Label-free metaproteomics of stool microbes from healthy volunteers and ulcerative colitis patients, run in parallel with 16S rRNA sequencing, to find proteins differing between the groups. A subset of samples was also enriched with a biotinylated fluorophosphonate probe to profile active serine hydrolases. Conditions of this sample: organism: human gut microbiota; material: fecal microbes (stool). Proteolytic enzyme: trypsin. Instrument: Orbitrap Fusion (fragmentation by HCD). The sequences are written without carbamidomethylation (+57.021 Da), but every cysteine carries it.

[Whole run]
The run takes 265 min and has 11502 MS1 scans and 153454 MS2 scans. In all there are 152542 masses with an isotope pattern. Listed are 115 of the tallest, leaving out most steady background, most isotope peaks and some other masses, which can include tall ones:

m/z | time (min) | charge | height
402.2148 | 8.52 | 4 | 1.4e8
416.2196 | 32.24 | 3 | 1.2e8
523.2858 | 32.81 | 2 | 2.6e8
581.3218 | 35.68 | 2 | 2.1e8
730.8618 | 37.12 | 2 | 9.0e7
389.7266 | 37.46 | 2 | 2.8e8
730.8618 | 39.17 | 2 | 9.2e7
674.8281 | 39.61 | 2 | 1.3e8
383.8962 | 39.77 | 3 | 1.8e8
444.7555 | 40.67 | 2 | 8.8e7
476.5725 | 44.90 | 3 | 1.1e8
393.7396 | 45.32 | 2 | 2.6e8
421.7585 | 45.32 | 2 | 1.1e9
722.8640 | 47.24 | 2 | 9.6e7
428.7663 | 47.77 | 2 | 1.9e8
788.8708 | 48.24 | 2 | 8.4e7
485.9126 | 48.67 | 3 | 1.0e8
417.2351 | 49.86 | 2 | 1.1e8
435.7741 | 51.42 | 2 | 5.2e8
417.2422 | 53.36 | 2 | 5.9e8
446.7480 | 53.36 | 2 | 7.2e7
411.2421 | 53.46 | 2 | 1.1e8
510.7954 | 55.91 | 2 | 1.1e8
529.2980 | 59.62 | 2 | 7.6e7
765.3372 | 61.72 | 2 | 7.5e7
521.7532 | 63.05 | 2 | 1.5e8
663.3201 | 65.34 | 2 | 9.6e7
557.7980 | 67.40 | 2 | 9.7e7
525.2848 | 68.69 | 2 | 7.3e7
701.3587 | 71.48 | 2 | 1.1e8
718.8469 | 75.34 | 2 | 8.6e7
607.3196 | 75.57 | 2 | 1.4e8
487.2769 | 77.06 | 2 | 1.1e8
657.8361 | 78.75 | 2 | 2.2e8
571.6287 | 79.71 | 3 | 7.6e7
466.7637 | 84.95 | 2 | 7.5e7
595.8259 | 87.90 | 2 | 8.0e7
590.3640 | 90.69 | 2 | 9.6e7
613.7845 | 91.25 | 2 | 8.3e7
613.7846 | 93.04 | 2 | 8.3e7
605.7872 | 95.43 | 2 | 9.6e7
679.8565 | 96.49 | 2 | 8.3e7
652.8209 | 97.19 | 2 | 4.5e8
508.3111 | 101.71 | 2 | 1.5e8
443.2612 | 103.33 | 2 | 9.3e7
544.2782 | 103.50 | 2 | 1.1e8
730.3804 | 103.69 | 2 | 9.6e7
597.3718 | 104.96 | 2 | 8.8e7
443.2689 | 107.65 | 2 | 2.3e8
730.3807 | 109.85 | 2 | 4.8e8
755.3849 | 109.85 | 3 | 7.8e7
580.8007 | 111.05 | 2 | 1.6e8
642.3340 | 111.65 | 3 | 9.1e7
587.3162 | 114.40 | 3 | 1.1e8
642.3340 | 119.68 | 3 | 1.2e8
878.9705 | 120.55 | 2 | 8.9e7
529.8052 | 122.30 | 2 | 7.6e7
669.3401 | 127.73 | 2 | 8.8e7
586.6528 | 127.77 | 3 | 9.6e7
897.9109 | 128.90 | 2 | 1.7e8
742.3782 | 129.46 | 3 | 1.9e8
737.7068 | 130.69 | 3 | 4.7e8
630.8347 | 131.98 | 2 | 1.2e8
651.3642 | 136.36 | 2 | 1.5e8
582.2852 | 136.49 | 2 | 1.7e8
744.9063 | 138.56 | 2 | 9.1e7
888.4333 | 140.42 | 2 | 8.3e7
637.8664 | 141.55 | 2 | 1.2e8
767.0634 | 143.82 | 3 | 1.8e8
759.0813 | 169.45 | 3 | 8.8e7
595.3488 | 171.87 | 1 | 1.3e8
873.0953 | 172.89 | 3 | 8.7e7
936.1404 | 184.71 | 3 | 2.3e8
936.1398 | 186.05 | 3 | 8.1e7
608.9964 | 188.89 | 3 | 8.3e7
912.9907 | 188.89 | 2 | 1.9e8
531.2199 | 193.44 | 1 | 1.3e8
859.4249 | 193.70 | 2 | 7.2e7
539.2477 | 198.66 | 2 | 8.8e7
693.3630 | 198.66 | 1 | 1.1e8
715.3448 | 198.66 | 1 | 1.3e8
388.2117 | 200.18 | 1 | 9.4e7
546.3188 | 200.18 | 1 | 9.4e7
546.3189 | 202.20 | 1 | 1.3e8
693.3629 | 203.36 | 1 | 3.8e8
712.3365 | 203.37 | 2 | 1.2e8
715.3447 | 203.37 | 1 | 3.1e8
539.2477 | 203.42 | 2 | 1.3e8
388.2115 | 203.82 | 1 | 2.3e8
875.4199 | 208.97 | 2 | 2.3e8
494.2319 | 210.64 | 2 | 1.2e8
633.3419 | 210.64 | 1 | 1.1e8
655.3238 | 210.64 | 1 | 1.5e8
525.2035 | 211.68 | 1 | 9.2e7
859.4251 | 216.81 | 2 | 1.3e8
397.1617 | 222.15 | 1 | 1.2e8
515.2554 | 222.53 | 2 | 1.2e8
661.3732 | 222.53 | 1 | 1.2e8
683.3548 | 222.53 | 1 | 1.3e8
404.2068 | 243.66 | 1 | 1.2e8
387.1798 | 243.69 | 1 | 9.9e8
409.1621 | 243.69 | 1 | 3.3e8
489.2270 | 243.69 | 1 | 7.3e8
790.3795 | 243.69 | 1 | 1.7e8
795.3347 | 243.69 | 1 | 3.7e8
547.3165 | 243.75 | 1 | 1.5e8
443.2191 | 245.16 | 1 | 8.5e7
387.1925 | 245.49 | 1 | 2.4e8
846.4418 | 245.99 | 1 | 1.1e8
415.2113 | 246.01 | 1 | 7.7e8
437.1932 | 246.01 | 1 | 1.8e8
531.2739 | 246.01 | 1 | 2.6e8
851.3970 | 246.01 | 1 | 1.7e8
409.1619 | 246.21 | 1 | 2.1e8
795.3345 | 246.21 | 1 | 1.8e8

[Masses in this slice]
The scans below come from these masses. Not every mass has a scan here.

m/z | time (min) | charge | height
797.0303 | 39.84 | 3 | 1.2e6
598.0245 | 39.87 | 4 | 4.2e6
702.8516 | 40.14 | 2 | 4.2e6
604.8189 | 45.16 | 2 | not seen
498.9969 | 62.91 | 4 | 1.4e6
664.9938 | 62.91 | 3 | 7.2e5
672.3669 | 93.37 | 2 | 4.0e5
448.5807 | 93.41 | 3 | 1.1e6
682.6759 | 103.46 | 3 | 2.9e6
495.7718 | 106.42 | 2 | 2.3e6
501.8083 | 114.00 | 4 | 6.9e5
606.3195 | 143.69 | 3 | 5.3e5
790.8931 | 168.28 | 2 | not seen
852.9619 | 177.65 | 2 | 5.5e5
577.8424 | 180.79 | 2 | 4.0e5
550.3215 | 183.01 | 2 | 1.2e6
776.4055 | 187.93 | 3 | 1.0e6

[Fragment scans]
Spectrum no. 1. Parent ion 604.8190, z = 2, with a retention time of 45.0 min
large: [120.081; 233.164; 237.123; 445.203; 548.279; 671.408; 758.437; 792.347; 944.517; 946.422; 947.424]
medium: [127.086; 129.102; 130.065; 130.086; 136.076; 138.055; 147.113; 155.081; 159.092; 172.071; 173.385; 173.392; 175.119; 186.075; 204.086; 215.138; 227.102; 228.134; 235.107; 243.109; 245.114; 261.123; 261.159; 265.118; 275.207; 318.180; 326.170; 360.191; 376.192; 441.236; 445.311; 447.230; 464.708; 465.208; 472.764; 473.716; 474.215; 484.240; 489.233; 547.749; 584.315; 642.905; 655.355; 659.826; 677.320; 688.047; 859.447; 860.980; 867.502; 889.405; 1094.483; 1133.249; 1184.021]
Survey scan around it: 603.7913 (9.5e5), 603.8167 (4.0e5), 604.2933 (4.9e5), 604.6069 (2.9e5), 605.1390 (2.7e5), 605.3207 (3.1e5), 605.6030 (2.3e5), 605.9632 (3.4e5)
Fragment assignments: y1-H2O at 129.10; y1-NH3 at 130.09; imm(Y) at 136.08; y1 at 147.11; imm(W) at 159.09; a2 at 237.12; b2 at 265.12; y2 at 275.21; y4 at 445.31; y8^2 at 472.76; y6 at 671.41; y7 at 758.44; y8 at 944.52
Call: TYWSPEAVKK, 99%

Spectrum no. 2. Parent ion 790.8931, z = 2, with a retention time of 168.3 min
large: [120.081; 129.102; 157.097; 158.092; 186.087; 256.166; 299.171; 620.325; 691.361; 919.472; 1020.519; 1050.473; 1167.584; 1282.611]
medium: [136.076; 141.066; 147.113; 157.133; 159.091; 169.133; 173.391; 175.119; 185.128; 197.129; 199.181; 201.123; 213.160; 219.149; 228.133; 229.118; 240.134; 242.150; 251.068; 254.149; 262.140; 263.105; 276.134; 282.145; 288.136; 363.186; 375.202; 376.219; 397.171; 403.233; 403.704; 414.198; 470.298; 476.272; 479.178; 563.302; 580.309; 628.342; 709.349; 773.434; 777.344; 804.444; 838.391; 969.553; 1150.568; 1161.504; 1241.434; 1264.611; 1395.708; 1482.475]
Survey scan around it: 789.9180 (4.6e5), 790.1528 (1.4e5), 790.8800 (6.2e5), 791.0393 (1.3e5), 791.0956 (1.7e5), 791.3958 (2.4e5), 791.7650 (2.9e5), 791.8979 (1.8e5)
Fragment assignments: imm(F) at 120.08; y1-H2O at 129.10; y1 at 147.11; internal-AL-CO at 157.13; a2 at 158.09; internal-AL at 185.13; b2 at 186.09; internal-SL at 201.12; internal-LD at 229.12; internal-LAG at 242.15; y2 at 262.14; b3-NH3 at 282.15; b3 at 299.17; y3 at 363.19; b4-NH3 at 397.17; b4 at 414.20; y4 at 476.27; internal-DFTD at 479.18; y5 at 563.30; y6 at 620.33; y7 at 691.36; b7 at 777.34; y8 at 804.44; y9 at 919.47; y10 at 1020.52; y11-NH3 at 1150.57; y11 at 1167.58; y12-H2O at 1264.61; y12 at 1282.61; y13 at 1395.71
Call: NALDFTDLAGSLTDK, 99%

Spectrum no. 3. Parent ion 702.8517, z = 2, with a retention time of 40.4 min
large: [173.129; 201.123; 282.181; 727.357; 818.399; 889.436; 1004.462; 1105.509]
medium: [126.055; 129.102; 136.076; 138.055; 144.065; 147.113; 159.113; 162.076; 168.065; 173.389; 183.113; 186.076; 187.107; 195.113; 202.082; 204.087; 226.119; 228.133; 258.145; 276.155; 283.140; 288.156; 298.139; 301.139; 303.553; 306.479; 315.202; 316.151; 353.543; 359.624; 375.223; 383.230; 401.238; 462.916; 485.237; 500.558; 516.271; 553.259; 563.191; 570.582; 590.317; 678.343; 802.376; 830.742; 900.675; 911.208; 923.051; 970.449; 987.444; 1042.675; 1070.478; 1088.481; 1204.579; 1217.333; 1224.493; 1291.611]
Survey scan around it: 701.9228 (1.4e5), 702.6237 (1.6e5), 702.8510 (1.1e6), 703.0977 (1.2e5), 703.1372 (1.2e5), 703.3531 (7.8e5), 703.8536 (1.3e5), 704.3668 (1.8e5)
Fragment assignments: nothing assigned
Call: no peptide assigned

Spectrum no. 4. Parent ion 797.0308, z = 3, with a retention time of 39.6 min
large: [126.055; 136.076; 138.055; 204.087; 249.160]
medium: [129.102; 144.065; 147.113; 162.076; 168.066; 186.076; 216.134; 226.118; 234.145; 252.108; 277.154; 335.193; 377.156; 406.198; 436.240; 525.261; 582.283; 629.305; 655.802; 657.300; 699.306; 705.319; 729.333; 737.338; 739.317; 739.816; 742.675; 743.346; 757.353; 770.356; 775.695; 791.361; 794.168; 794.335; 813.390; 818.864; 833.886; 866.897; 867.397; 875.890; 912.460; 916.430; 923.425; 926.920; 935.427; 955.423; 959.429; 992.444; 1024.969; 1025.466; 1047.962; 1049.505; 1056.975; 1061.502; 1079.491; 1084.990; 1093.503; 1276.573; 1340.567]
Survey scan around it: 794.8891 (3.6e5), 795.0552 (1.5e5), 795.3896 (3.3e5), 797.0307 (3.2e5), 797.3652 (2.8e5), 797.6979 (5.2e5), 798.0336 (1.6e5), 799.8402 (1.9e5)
Fragment assignments: y1-H2O at 129.10; imm(Y) at 136.08; y1 at 147.11; y2-H2O at 216.13; y2 at 234.15; a2 at 249.16; internal-NH at 252.11; b2 at 277.15; y3 at 335.19; b3 at 406.20; y4 at 436.24; b9^2 at 525.26; b10^2 at 582.28; a5 at 629.31; b11^2 at 655.80; b5 at 657.30; b12^2 at 737.34; y10^2 at 739.32; y10^2 iso1 at 739.82; y17^3 at 742.68; p-CH4SO^3 at 775.70; p-NH3^3 at 791.36; b7 at 813.39; b13^2 at 818.86; y13^2 at 866.90; y13^2 iso1 at 867.40; b8 at 912.46; y6 at 916.43; y14-NH3^2 at 926.92; y14^2 at 935.43; y15^2 at 992.44; y16-CH4SO^2 at 1024.97; y16-CH4SO^2 iso1 at 1025.47; y16-H2O^2 at 1047.96; y16^2 at 1056.98; y7 at 1079.49; y9-CH4SO at 1276.57; y9 at 1340.57
Call: YIENHGVVHNM(ox)YYN(hexnac)TTSK, 85%; or YIENHGVVHNM(ox)YYNT(hexnac)TSK, 5%
The doubt is over which residue is modified.

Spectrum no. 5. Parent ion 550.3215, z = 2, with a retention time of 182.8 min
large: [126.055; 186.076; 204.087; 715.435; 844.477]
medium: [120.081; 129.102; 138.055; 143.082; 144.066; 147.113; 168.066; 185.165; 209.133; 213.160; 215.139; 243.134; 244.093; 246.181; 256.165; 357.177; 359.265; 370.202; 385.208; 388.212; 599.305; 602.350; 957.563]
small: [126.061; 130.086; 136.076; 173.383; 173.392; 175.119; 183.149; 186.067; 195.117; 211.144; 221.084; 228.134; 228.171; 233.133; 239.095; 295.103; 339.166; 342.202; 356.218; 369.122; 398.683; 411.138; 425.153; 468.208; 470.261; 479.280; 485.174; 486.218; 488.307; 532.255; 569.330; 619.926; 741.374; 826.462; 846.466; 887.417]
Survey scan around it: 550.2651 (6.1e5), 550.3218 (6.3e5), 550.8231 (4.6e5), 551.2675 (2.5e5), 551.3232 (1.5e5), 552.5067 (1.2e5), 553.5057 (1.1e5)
Fragment assignments: y1-H2O at 129.10; y1-NH3 at 130.09; b1 at 143.08; y1 at 147.11; a2 at 228.17; y2 at 246.18; b2 at 256.17; internal-ELN-H2O at 339.17; internal-ELV at 342.20; internal-LEL at 356.22; internal-ELN at 357.18; y3 at 359.27; b3 at 385.21; internal-LELN at 470.26; y8^2 at 479.28; internal-ELNE at 486.22; y4 at 488.31; y5 at 602.35; y6 at 715.44; b6 at 741.37; y7-H2O at 826.46; y7 at 844.48; y8 at 957.56
Call: (carb)-VLELNELVK, 80%; or none of these, 20%

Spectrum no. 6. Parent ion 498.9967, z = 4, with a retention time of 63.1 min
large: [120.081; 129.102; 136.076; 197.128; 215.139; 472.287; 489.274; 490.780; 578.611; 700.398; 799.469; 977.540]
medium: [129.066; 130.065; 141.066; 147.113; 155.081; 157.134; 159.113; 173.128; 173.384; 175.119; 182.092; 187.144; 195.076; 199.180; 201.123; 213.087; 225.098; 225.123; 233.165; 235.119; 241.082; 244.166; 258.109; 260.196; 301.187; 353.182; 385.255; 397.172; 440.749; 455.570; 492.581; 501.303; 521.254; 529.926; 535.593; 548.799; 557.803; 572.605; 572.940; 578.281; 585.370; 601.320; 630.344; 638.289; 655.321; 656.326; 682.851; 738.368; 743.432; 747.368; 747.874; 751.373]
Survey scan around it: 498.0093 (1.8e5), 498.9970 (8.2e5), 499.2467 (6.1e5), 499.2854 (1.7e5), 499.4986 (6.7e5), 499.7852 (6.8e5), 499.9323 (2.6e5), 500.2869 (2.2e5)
Fragment assignments: y1-H2O at 129.10; imm(Y) at 136.08; y1 at 147.11; a2 at 215.14; b2-H2O at 225.12; y2 at 244.17; y3 at 301.19; b3-H2O at 353.18; y8^2 at 440.75; y12^3 at 455.57; y9^2 at 489.27; y5 at 501.30; y10-H2O^2 at 548.80; y10^2 at 557.80; y11^2 at 601.32; y6 at 630.34; y12^2 at 682.85; y13-H2O^2 at 738.37; y7 at 743.43; y13^2 at 747.37; y13^2 iso1 at 747.87; y9 at 977.54
Call: ELQEEYSHPHLETVGPK, 99%
Looks chimeric with: QAVDISPLR [z=2] - y1 at 175.12; y3 at 385.26; y4 at 472.29; y5 at 585.37; y6 at 700.40; y7 at 799.47

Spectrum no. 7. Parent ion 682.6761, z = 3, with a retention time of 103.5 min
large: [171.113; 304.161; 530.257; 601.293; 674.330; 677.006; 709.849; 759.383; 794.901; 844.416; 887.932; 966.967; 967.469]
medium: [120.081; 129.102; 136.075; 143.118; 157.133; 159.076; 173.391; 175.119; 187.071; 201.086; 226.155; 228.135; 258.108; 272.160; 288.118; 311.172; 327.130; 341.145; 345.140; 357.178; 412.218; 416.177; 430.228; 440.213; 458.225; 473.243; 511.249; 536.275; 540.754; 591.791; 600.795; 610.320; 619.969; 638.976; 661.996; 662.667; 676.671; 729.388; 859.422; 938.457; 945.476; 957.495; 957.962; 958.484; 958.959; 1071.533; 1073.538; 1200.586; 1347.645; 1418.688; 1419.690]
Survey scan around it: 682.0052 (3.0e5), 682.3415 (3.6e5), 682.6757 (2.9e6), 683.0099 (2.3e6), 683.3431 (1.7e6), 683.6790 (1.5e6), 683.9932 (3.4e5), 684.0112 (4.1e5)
Fragment assignments: imm(F) at 120.08; a2 at 143.12; b2 at 171.11; y1 at 175.12; b3 at 228.14; y2 at 304.16; internal-ENI at 357.18; internal-DKAP at 412.22; y3-NH3 at 416.18; y4 at 530.26; y9^2 at 536.28; y10-H2O^2 at 591.79; y10^2 at 600.80; y5 at 601.29; y11^2 at 674.33; y6 at 729.39; y7 at 844.42; y8 at 957.50; y9 at 1071.53; y10 at 1200.59; y11 at 1347.65
Call: VAGNAAVDFENIDKAPEER as its M+1 isotope, 85%; or none of these, 15%

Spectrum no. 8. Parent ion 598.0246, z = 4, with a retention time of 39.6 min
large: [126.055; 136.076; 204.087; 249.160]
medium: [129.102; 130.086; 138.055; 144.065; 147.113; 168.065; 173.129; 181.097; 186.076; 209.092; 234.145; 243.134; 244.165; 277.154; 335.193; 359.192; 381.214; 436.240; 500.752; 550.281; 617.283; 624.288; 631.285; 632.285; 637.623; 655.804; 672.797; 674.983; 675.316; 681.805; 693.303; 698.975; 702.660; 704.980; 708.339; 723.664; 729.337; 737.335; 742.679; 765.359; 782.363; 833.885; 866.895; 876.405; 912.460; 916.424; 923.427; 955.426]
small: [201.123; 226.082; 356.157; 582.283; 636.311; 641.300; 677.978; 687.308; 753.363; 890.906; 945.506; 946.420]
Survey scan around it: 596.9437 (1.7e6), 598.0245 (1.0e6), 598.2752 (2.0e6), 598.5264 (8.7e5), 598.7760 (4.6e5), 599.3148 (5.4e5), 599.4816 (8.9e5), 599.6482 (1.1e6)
The same neutral mass as scan 4, in a different charge state and at about the same time. The peaks in common include scan 4's b12^2, y1, y2, y3, y4, y6, y13^2 and y17^3.
Fragment assignments: y1-H2O at 129.10; y1-NH3 at 130.09; imm(Y) at 136.08; y1 at 147.11; y2 at 234.15; a2 at 249.16; b2 at 277.15; y3 at 335.19; y4 at 436.24; b10^2 at 582.28; b11^2 at 655.80; y16^3 at 704.98; b12^2 at 737.34; y17^3 at 742.68; y5 at 753.36; y13^2 at 866.90; b8 at 912.46; y6 at 916.42
Call: YIENHGVVHNM(ox)YYN(hexnac)TTSK, 85%; or none of these, 15%

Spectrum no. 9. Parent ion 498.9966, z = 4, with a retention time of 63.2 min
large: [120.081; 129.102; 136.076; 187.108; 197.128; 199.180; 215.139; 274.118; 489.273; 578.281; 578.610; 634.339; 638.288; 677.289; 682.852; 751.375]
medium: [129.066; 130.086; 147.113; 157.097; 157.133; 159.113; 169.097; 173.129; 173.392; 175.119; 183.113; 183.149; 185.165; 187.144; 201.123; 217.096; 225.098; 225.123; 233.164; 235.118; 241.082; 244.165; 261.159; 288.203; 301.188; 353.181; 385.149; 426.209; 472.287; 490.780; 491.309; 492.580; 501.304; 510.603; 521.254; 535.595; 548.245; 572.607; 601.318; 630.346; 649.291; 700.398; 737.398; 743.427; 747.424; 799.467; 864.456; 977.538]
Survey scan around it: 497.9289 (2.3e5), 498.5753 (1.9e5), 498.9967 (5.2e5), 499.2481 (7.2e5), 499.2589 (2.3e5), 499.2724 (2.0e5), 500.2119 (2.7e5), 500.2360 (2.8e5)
The same precursor as scan 6 and at about the same time. Recurring here: scan 6's y3, y5, y6, y7, y9, y9^2, y11^2 and y12^2.
Fragment assignments: y1-H2O at 129.10; y1-NH3 at 130.09; imm(Y) at 136.08; y1 at 147.11; a2 at 215.14; b2-H2O at 225.12; y2 at 244.17; y3 at 301.19; b3-H2O at 353.18; y9^2 at 489.27; y5 at 501.30; b9-H2O^2 at 548.25; y11^2 at 601.32; y6 at 630.35; y12^2 at 682.85; y7 at 743.43; y9 at 977.54
Call: ELQEEYSHPHLETVGPK, 99%

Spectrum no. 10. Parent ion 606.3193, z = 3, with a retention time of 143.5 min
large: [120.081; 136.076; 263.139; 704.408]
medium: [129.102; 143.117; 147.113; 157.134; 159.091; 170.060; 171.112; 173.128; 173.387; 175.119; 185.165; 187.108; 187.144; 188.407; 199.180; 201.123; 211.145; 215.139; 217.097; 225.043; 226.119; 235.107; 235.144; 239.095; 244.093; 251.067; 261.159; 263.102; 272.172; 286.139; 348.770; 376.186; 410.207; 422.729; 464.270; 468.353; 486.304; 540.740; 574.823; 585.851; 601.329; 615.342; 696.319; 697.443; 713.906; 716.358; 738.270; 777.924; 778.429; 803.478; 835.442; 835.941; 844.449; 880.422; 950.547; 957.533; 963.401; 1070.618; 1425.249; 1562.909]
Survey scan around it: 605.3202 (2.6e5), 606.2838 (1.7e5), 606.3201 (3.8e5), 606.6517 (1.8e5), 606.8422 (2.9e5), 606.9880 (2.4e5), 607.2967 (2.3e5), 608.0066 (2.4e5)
Fragment assignments: imm(F) at 120.08; y1-H2O at 129.10; y1 at 147.11; a2 at 235.11; y4-NH3^2 at 235.14; b2 at 263.10; y7^2 at 422.73; y4 at 486.30; y5 at 601.33; y13-H2O^2 at 704.41; y6 at 716.36; y14^2 at 777.92; y14^2 iso1 at 778.43; y15^2 at 835.44; y15^2 iso1 at 835.94; y7 at 844.45; y8 at 957.53; y9 at 1070.62
Call: FDENAAVIIKDDKNPK, 99%

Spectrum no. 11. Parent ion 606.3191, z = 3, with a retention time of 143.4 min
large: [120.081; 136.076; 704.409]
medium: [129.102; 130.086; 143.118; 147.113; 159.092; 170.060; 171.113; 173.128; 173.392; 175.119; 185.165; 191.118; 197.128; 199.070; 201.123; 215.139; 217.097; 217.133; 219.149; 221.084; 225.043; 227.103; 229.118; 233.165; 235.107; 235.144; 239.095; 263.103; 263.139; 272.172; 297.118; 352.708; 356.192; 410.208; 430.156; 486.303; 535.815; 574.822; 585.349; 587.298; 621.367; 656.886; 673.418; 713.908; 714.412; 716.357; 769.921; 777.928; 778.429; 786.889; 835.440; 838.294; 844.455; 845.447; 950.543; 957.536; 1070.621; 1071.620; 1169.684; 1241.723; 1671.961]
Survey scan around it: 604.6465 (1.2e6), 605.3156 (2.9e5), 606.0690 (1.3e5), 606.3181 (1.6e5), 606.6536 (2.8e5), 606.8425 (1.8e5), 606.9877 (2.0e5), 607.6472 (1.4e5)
The same precursor as scan 10 and at about the same time. Shared peaks include that scan's y1, y4, y6, y7, y8, y9, y14^2 and y15^2.
Fragment assignments: imm(F) at 120.08; y1-H2O at 129.10; y1-NH3 at 130.09; y1 at 147.11; a2 at 235.11; y4-NH3^2 at 235.14; b2 at 263.10; internal-NAAV at 356.19; internal-DENA at 430.16; y4 at 486.30; y9^2 at 535.82; y10^2 at 585.35; y6 at 716.36; y14^2 at 777.93; y14^2 iso1 at 778.43; y15^2 at 835.44; y7 at 844.46; y8 at 957.54; y9 at 1070.62; y9 iso1 at 1071.62; y10 at 1169.68
Call: FDENAAVIIKDDKNPK, 99%

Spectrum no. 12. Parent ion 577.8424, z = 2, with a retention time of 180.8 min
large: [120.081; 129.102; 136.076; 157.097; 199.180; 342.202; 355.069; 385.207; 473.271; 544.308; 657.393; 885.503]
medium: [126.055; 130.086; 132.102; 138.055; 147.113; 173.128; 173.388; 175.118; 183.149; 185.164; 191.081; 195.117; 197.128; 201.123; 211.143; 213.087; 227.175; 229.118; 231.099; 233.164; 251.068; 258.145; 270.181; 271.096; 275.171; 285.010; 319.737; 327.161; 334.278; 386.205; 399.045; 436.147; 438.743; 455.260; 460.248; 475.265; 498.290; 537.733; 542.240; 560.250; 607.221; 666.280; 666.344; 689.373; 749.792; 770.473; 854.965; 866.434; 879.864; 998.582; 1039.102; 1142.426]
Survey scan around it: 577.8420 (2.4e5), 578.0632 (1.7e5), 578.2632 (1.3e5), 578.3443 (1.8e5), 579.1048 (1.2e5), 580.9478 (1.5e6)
Fragment assignments: a1 at 129.10; y1-NH3 at 130.09; y1 at 147.11; b1 at 157.10; internal-II-CO at 199.18; internal-ID-CO at 201.12; internal-II at 227.18; internal-ID at 229.12; y2-NH3 at 258.15; b2 at 270.18; y2 at 275.17; internal-IDI at 342.20; b3 at 385.21; y4-H2O at 455.26; y4 at 473.27; b4 at 498.29; y5 at 544.31; y6 at 657.39; y7 at 770.47; y8 at 885.50; y9 at 998.58
Call: (carb)-LIDIIAPTQK, 90%

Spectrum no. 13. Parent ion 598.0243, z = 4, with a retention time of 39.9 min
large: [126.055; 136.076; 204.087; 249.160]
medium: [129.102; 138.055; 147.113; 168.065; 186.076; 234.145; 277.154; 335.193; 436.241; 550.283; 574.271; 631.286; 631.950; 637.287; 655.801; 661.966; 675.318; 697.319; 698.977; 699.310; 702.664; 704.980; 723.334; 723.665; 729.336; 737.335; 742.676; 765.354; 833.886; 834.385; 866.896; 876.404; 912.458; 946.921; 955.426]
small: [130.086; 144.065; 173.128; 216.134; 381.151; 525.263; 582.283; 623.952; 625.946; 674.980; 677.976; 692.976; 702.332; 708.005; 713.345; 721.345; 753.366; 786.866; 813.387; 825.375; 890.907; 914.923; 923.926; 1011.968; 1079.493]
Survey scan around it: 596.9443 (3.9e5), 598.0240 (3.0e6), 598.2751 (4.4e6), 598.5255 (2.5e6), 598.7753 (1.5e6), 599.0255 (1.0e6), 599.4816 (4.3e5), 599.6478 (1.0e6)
Same precursor as scan 8 and at about the same time. Recurring here: scan 8's y1, y2, y3, y4, y5, y13^2, y16^3 and y17^3.
Fragment assignments: y1-H2O at 129.10; y1-NH3 at 130.09; imm(Y) at 136.08; y1 at 147.11; y2-H2O at 216.13; y2 at 234.15; a2 at 249.16; b2 at 277.15; y3 at 335.19; internal-ENH at 381.15; y4 at 436.24; b9^2 at 525.26; b10^2 at 582.28; y14^3 at 623.95; b11^2 at 655.80; y15^3 at 661.97; y16^3 at 704.98; b12^2 at 737.34; y17^3 at 742.68; y5 at 753.37; b7 at 813.39; y13^2 at 866.90; b8 at 912.46; y7 at 1079.49
Call: YIENHGVVHNM(ox)YYN(hexnac)TTSK, 70%; or YIENHGVVHN(hexnac)M(ox)YYNTTSK, 10%; or none of these, 20%
The doubt is over which residue is modified.

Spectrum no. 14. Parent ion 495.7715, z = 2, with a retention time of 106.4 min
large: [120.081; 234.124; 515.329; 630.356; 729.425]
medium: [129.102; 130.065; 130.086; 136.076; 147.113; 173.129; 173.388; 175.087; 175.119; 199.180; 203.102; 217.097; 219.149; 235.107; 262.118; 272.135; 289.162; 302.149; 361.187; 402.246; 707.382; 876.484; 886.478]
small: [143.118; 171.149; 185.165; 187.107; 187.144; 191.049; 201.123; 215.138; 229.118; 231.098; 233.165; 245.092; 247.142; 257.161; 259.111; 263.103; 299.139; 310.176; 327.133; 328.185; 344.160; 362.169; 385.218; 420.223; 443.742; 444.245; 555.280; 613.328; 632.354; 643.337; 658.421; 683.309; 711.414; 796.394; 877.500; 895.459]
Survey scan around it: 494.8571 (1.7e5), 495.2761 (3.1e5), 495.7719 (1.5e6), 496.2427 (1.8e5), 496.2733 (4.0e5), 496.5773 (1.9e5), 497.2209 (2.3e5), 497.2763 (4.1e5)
Fragment assignments: imm(F) at 120.08; y1 at 175.12; internal-DL-CO at 201.12; internal-FV-CO at 219.15; internal-DL at 229.12; a2 at 234.12; b2-NH3 at 245.09; internal-FV at 247.14; b2 at 262.12; y2-NH3 at 272.14; y2 at 289.16; internal-VDL at 328.19; b3-NH3 at 344.16; b3 at 361.19; internal-FVD at 362.17; y3-NH3 at 385.22; y3 at 402.25; y4 at 515.33; y5-NH3 at 613.33; y5 at 630.36; y6-H2O at 711.41; y6 at 729.43
Call: NFVDLINR, 99%

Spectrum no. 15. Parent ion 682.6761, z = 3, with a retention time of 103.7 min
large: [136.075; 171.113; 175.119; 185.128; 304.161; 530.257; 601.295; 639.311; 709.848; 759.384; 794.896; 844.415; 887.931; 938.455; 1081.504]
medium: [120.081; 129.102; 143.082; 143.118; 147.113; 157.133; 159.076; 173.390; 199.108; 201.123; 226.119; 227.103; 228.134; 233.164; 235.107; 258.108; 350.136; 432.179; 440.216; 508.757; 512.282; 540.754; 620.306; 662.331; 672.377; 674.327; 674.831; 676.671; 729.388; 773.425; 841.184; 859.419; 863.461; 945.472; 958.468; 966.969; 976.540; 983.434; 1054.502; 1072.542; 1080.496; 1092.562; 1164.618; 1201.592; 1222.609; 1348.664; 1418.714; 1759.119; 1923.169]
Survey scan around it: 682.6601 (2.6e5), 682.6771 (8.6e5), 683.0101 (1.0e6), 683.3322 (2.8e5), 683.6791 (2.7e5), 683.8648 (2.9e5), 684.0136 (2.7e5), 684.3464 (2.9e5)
Fragment assignments: imm(F) at 120.08; a2 at 143.12; b2 at 171.11; y1 at 175.12; b3 at 228.13; y2 at 304.16; y4 at 530.26; y5 at 601.30; y11^2 at 674.33; y11^2 iso1 at 674.83; y6 at 729.39; y7 at 844.42; b12 at 1201.59
Call: VAGNAAVDFENIDKAPEER as its M+1 isotope, 80%; or VAGNAAVDFEN(deam)IDKAPEER, 5%; or VAGN(deam)AAVDFENIDKAPEER, 5%
A deamidated peptide is hard to tell from a heavier isotope of the unmodified one.

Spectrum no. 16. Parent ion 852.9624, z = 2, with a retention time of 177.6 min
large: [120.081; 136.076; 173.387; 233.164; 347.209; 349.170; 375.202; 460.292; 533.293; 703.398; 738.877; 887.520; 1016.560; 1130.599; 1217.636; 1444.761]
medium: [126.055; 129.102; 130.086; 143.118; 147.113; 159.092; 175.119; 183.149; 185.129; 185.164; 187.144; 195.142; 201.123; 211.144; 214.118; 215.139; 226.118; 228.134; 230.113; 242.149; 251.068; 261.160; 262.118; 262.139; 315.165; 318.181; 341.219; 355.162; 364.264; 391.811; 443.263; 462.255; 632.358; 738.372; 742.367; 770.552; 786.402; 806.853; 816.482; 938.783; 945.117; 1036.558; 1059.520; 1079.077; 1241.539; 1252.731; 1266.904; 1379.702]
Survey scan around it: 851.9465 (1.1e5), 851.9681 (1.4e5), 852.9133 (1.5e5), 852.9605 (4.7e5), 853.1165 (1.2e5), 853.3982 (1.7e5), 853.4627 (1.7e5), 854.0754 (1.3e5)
Fragment assignments: imm(F) at 120.08; y1-H2O at 129.10; y1-NH3 at 130.09; y1 at 147.11; internal-AI at 185.13; internal-IS at 201.12; internal-GGI at 228.13; a2 at 233.16; internal-AVA at 242.15; b2 at 261.16; internal-FGG at 262.12; y2 at 262.14; internal-ISN at 315.17; b3 at 318.18; a4 at 347.21; y3 at 349.17; b4 at 375.20; y4 at 462.26; y5 at 533.29; y6 at 632.36; y7 at 703.40; y8 at 816.48; y9 at 887.52; y10 at 1016.56; y11 at 1130.60; y12 at 1217.64; y15 at 1444.76
Call: LFGGISNEAIAVALSDK, 99%

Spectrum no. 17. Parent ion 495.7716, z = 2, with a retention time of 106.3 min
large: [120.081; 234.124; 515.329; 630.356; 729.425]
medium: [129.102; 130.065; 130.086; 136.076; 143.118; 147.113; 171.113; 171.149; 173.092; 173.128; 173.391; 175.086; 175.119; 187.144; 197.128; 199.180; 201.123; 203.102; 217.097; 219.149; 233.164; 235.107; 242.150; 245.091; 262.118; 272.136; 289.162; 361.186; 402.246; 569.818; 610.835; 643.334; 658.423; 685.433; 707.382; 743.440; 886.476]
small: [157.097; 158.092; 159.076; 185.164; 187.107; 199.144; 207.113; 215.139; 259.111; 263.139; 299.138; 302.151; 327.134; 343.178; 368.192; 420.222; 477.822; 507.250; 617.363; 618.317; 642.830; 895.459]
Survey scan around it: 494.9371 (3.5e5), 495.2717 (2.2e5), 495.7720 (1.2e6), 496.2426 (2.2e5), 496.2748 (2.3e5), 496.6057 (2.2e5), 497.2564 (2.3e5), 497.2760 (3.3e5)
Same precursor as scan 14 and at about the same time. The peaks in common include that scan's b2, b3, y1, y2, y3, y4, y5 and y6.
Fragment assignments: imm(F) at 120.08; y1-NH3 at 158.09; y1 at 175.12; a2 at 234.12; b2-NH3 at 245.09; b2 at 262.12; y2-NH3 at 272.14; y2 at 289.16; b3-H2O at 343.18; b3 at 361.19; y3 at 402.25; y4 at 515.33; y5 at 630.36; y6 at 729.43
Call: NFVDLINR, 99%

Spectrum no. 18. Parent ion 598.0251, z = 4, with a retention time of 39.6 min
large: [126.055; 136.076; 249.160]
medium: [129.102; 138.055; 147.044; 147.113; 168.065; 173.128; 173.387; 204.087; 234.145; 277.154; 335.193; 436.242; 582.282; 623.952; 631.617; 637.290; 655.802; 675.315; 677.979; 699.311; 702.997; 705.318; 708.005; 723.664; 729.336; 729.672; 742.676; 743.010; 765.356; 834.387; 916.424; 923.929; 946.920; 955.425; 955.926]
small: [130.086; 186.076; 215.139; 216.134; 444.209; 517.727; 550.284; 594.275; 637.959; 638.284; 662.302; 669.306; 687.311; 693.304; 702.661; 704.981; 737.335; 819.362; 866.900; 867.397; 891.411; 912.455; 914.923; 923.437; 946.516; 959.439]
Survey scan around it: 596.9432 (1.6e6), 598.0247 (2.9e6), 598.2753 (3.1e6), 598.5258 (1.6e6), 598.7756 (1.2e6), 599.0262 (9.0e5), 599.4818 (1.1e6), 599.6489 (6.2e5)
Fragment assignments: nothing assigned
Call: unassigned

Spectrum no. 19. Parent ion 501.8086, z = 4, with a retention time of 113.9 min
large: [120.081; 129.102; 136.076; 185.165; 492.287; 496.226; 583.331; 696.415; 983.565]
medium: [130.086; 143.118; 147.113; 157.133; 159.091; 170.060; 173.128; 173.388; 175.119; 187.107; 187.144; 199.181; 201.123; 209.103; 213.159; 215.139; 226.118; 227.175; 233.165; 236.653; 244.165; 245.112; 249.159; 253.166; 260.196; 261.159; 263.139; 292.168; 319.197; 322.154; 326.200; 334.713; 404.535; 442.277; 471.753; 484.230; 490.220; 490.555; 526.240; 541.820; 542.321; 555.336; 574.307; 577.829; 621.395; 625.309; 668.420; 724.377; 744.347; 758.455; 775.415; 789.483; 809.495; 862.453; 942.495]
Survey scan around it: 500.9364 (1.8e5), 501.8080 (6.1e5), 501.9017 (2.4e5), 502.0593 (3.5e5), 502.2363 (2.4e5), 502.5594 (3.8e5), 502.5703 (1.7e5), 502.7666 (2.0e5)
Fragment assignments: nothing assigned
Call: no reliable match

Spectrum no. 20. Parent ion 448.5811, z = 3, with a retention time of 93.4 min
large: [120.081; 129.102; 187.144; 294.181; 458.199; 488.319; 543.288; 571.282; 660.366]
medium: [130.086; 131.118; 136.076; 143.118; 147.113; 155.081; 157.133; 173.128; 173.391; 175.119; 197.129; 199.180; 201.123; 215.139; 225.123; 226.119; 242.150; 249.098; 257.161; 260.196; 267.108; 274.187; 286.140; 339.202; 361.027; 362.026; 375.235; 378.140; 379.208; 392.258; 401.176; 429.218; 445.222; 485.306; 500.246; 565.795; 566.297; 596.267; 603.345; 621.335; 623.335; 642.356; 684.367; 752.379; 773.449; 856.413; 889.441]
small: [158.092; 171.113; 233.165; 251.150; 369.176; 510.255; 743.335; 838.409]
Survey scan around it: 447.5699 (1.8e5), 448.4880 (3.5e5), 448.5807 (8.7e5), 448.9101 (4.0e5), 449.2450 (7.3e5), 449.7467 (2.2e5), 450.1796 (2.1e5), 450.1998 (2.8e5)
Fragment assignments: y1-NH3 at 158.09; y1 at 175.12; y2-NH3 at 257.16; y2 at 274.19; internal-IGD at 286.14; y3 at 375.24; b3 at 401.18; b4 at 458.20; y4 at 488.32; a5 at 543.29; b5 at 571.28; y5 at 603.35; y6-H2O at 642.36; y6 at 660.37; b6 at 684.37; y7 at 773.45; b8-H2O at 838.41; b8 at 856.41
Call: RDEGIIGDLTVR, 99%

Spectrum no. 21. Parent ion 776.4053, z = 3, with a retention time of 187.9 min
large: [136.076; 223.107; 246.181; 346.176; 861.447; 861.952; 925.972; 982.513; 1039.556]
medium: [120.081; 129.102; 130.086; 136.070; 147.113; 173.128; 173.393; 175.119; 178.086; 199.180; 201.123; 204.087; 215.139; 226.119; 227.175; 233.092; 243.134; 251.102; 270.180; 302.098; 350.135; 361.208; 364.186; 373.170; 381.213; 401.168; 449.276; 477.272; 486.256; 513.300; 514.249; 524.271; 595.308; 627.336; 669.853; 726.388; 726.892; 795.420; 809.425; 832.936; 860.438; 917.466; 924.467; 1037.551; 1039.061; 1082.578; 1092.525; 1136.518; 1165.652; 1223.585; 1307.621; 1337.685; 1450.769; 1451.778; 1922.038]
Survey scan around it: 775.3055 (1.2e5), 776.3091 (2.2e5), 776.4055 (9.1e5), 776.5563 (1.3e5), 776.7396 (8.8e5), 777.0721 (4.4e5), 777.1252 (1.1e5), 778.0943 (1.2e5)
Fragment assignments: y1-H2O at 129.10; y1-NH3 at 130.09; imm(Y) at 136.08; y1 at 147.11; internal-SL-CO at 173.13; internal-LI-CO at 199.18; internal-SL at 201.12; internal-IE-CO at 215.14; a2 at 223.11; internal-LI at 227.18; b2-H2O at 233.09; internal-IE at 243.13; y2 at 246.18; b2 at 251.10; internal-VLG at 270.18; internal-EGD at 302.10; b3-H2O at 346.18; internal-AYD at 350.14; y3 at 361.21; b3 at 364.19; internal-EGDV at 401.17; a4 at 449.28; b4 at 477.27; internal-DKLE at 486.26; y4 at 524.27; y5 at 595.31; y7 at 795.42; y15^2 at 832.94; y16^2 at 861.45; y16^2 iso1 at 861.95; y17-NH3^2 at 917.47; y8 at 924.47; y17^2 at 925.97; y18^2 at 982.51; y9 at 1037.55; y19^2 at 1039.06; y19^2 iso1 at 1039.56; y20^2 at 1082.58; y10 at 1165.65; y12 at 1337.69; y13 at 1450.77; y13 iso1 at 1451.78
Call: YSLIEGDVLGDKLESIAYDVK, 99%

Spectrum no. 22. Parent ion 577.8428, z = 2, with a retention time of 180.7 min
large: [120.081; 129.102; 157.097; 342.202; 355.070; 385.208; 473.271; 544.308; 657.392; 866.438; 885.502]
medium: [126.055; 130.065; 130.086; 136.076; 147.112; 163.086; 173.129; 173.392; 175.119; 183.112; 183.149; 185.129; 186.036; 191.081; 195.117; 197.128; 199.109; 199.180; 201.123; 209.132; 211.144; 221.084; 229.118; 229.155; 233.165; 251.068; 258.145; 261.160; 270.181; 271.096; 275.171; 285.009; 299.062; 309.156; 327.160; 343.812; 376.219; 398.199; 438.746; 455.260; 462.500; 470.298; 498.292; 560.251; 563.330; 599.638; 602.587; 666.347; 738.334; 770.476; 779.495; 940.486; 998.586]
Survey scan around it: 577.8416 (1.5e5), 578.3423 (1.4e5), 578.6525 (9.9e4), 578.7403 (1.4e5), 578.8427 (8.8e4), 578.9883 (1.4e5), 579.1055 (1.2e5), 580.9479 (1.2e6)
Same precursor as scan 12 and at about the same time. Recurring here: scan 12's y1, y2, y4, y5, y6, y7, y8 and y9.
Fragment assignments: a1 at 129.10; y1-NH3 at 130.09; y1 at 147.11; b1 at 157.10; internal-IA at 185.13; internal-PT at 199.11; internal-ID-CO at 201.12; internal-ID at 229.12; y2-NH3 at 258.15; b2 at 270.18; y2 at 275.17; internal-IDI at 342.20; y3 at 376.22; b3 at 385.21; y4-H2O at 455.26; a4 at 470.30; y4 at 473.27; b4 at 498.29; y5 at 544.31; y6 at 657.39; y7 at 770.48; y8 at 885.50; y9 at 998.59
Call: (carb)-LIDIIAPTQK, 90%

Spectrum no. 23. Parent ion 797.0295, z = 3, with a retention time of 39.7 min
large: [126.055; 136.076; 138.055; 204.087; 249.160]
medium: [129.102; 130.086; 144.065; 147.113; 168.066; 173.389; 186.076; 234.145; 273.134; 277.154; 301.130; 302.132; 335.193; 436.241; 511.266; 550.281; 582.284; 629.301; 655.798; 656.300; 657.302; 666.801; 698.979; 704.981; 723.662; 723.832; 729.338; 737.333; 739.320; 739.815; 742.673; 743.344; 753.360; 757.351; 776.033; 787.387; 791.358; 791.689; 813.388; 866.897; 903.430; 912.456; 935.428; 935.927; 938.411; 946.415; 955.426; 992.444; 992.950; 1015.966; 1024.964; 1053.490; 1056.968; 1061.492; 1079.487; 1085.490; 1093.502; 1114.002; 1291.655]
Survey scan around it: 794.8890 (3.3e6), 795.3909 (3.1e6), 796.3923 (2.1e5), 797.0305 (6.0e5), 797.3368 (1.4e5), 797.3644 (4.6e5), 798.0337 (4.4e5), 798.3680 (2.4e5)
Same neutral mass as scan 8, in a different charge state and at about the same time. Recurring here: that scan's y1, y2, y3, y4, y5, y13^2, y16^3 and y17^3.
Fragment assignments: y1-H2O at 129.10; y1-NH3 at 130.09; imm(Y) at 136.08; y1 at 147.11; y2 at 234.15; a2 at 249.16; b2 at 277.15; y3 at 335.19; y4 at 436.24; b10^2 at 582.28; a5 at 629.30; b11^2 at 655.80; b11^2 iso1 at 656.30; b5 at 657.30; y16^3 at 704.98; b12^2 at 737.33; y10^2 at 739.32; y10^2 iso1 at 739.82; y17^3 at 742.67; y5 at 753.36; p-NH3^3 at 791.36; p-NH3^3 iso1 at 791.69; b7 at 813.39; y13^2 at 866.90; y14-CH4SO^2 at 903.43; b8 at 912.46; y14^2 at 935.43; y14^2 iso1 at 935.93; y15^2 at 992.44; y15^2 iso1 at 992.95; y16-CH4SO^2 at 1024.96; y16^2 at 1056.97; y7 at 1079.49
Call: YIENHGVVHNM(ox)YYN(hexnac)TTSK, 85%; or none of these, 15%

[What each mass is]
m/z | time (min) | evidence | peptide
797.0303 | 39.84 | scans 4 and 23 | YIENHGVVHNM(ox)YYN(hexnac)TTSK
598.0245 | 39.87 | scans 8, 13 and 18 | YIENHGVVHNM(ox)YYN(hexnac)TTSK
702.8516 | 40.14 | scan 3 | not assigned
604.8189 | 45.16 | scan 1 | TYWSPEAVKK
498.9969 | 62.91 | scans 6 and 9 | ELQEEYSHPHLETVGPK
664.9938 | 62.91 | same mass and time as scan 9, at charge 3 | ELQEEYSHPHLETVGPK
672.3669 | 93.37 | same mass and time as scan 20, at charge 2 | RDEGIIGDLTVR
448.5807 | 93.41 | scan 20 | RDEGIIGDLTVR
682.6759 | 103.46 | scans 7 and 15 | VAGNAAVDFENIDKAPEER as its M+1 isotope
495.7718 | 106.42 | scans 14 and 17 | NFVDLINR
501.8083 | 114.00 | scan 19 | not assigned
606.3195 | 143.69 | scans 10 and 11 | FDENAAVIIKDDKNPK
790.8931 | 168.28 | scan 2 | NALDFTDLAGSLTDK
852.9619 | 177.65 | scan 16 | LFGGISNEAIAVALSDK
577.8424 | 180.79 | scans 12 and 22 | (carb)-LIDIIAPTQK
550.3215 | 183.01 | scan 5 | (carb)-VLELNELVK (uncertain)
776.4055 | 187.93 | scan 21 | YSLIEGDVLGDKLESIAYDVK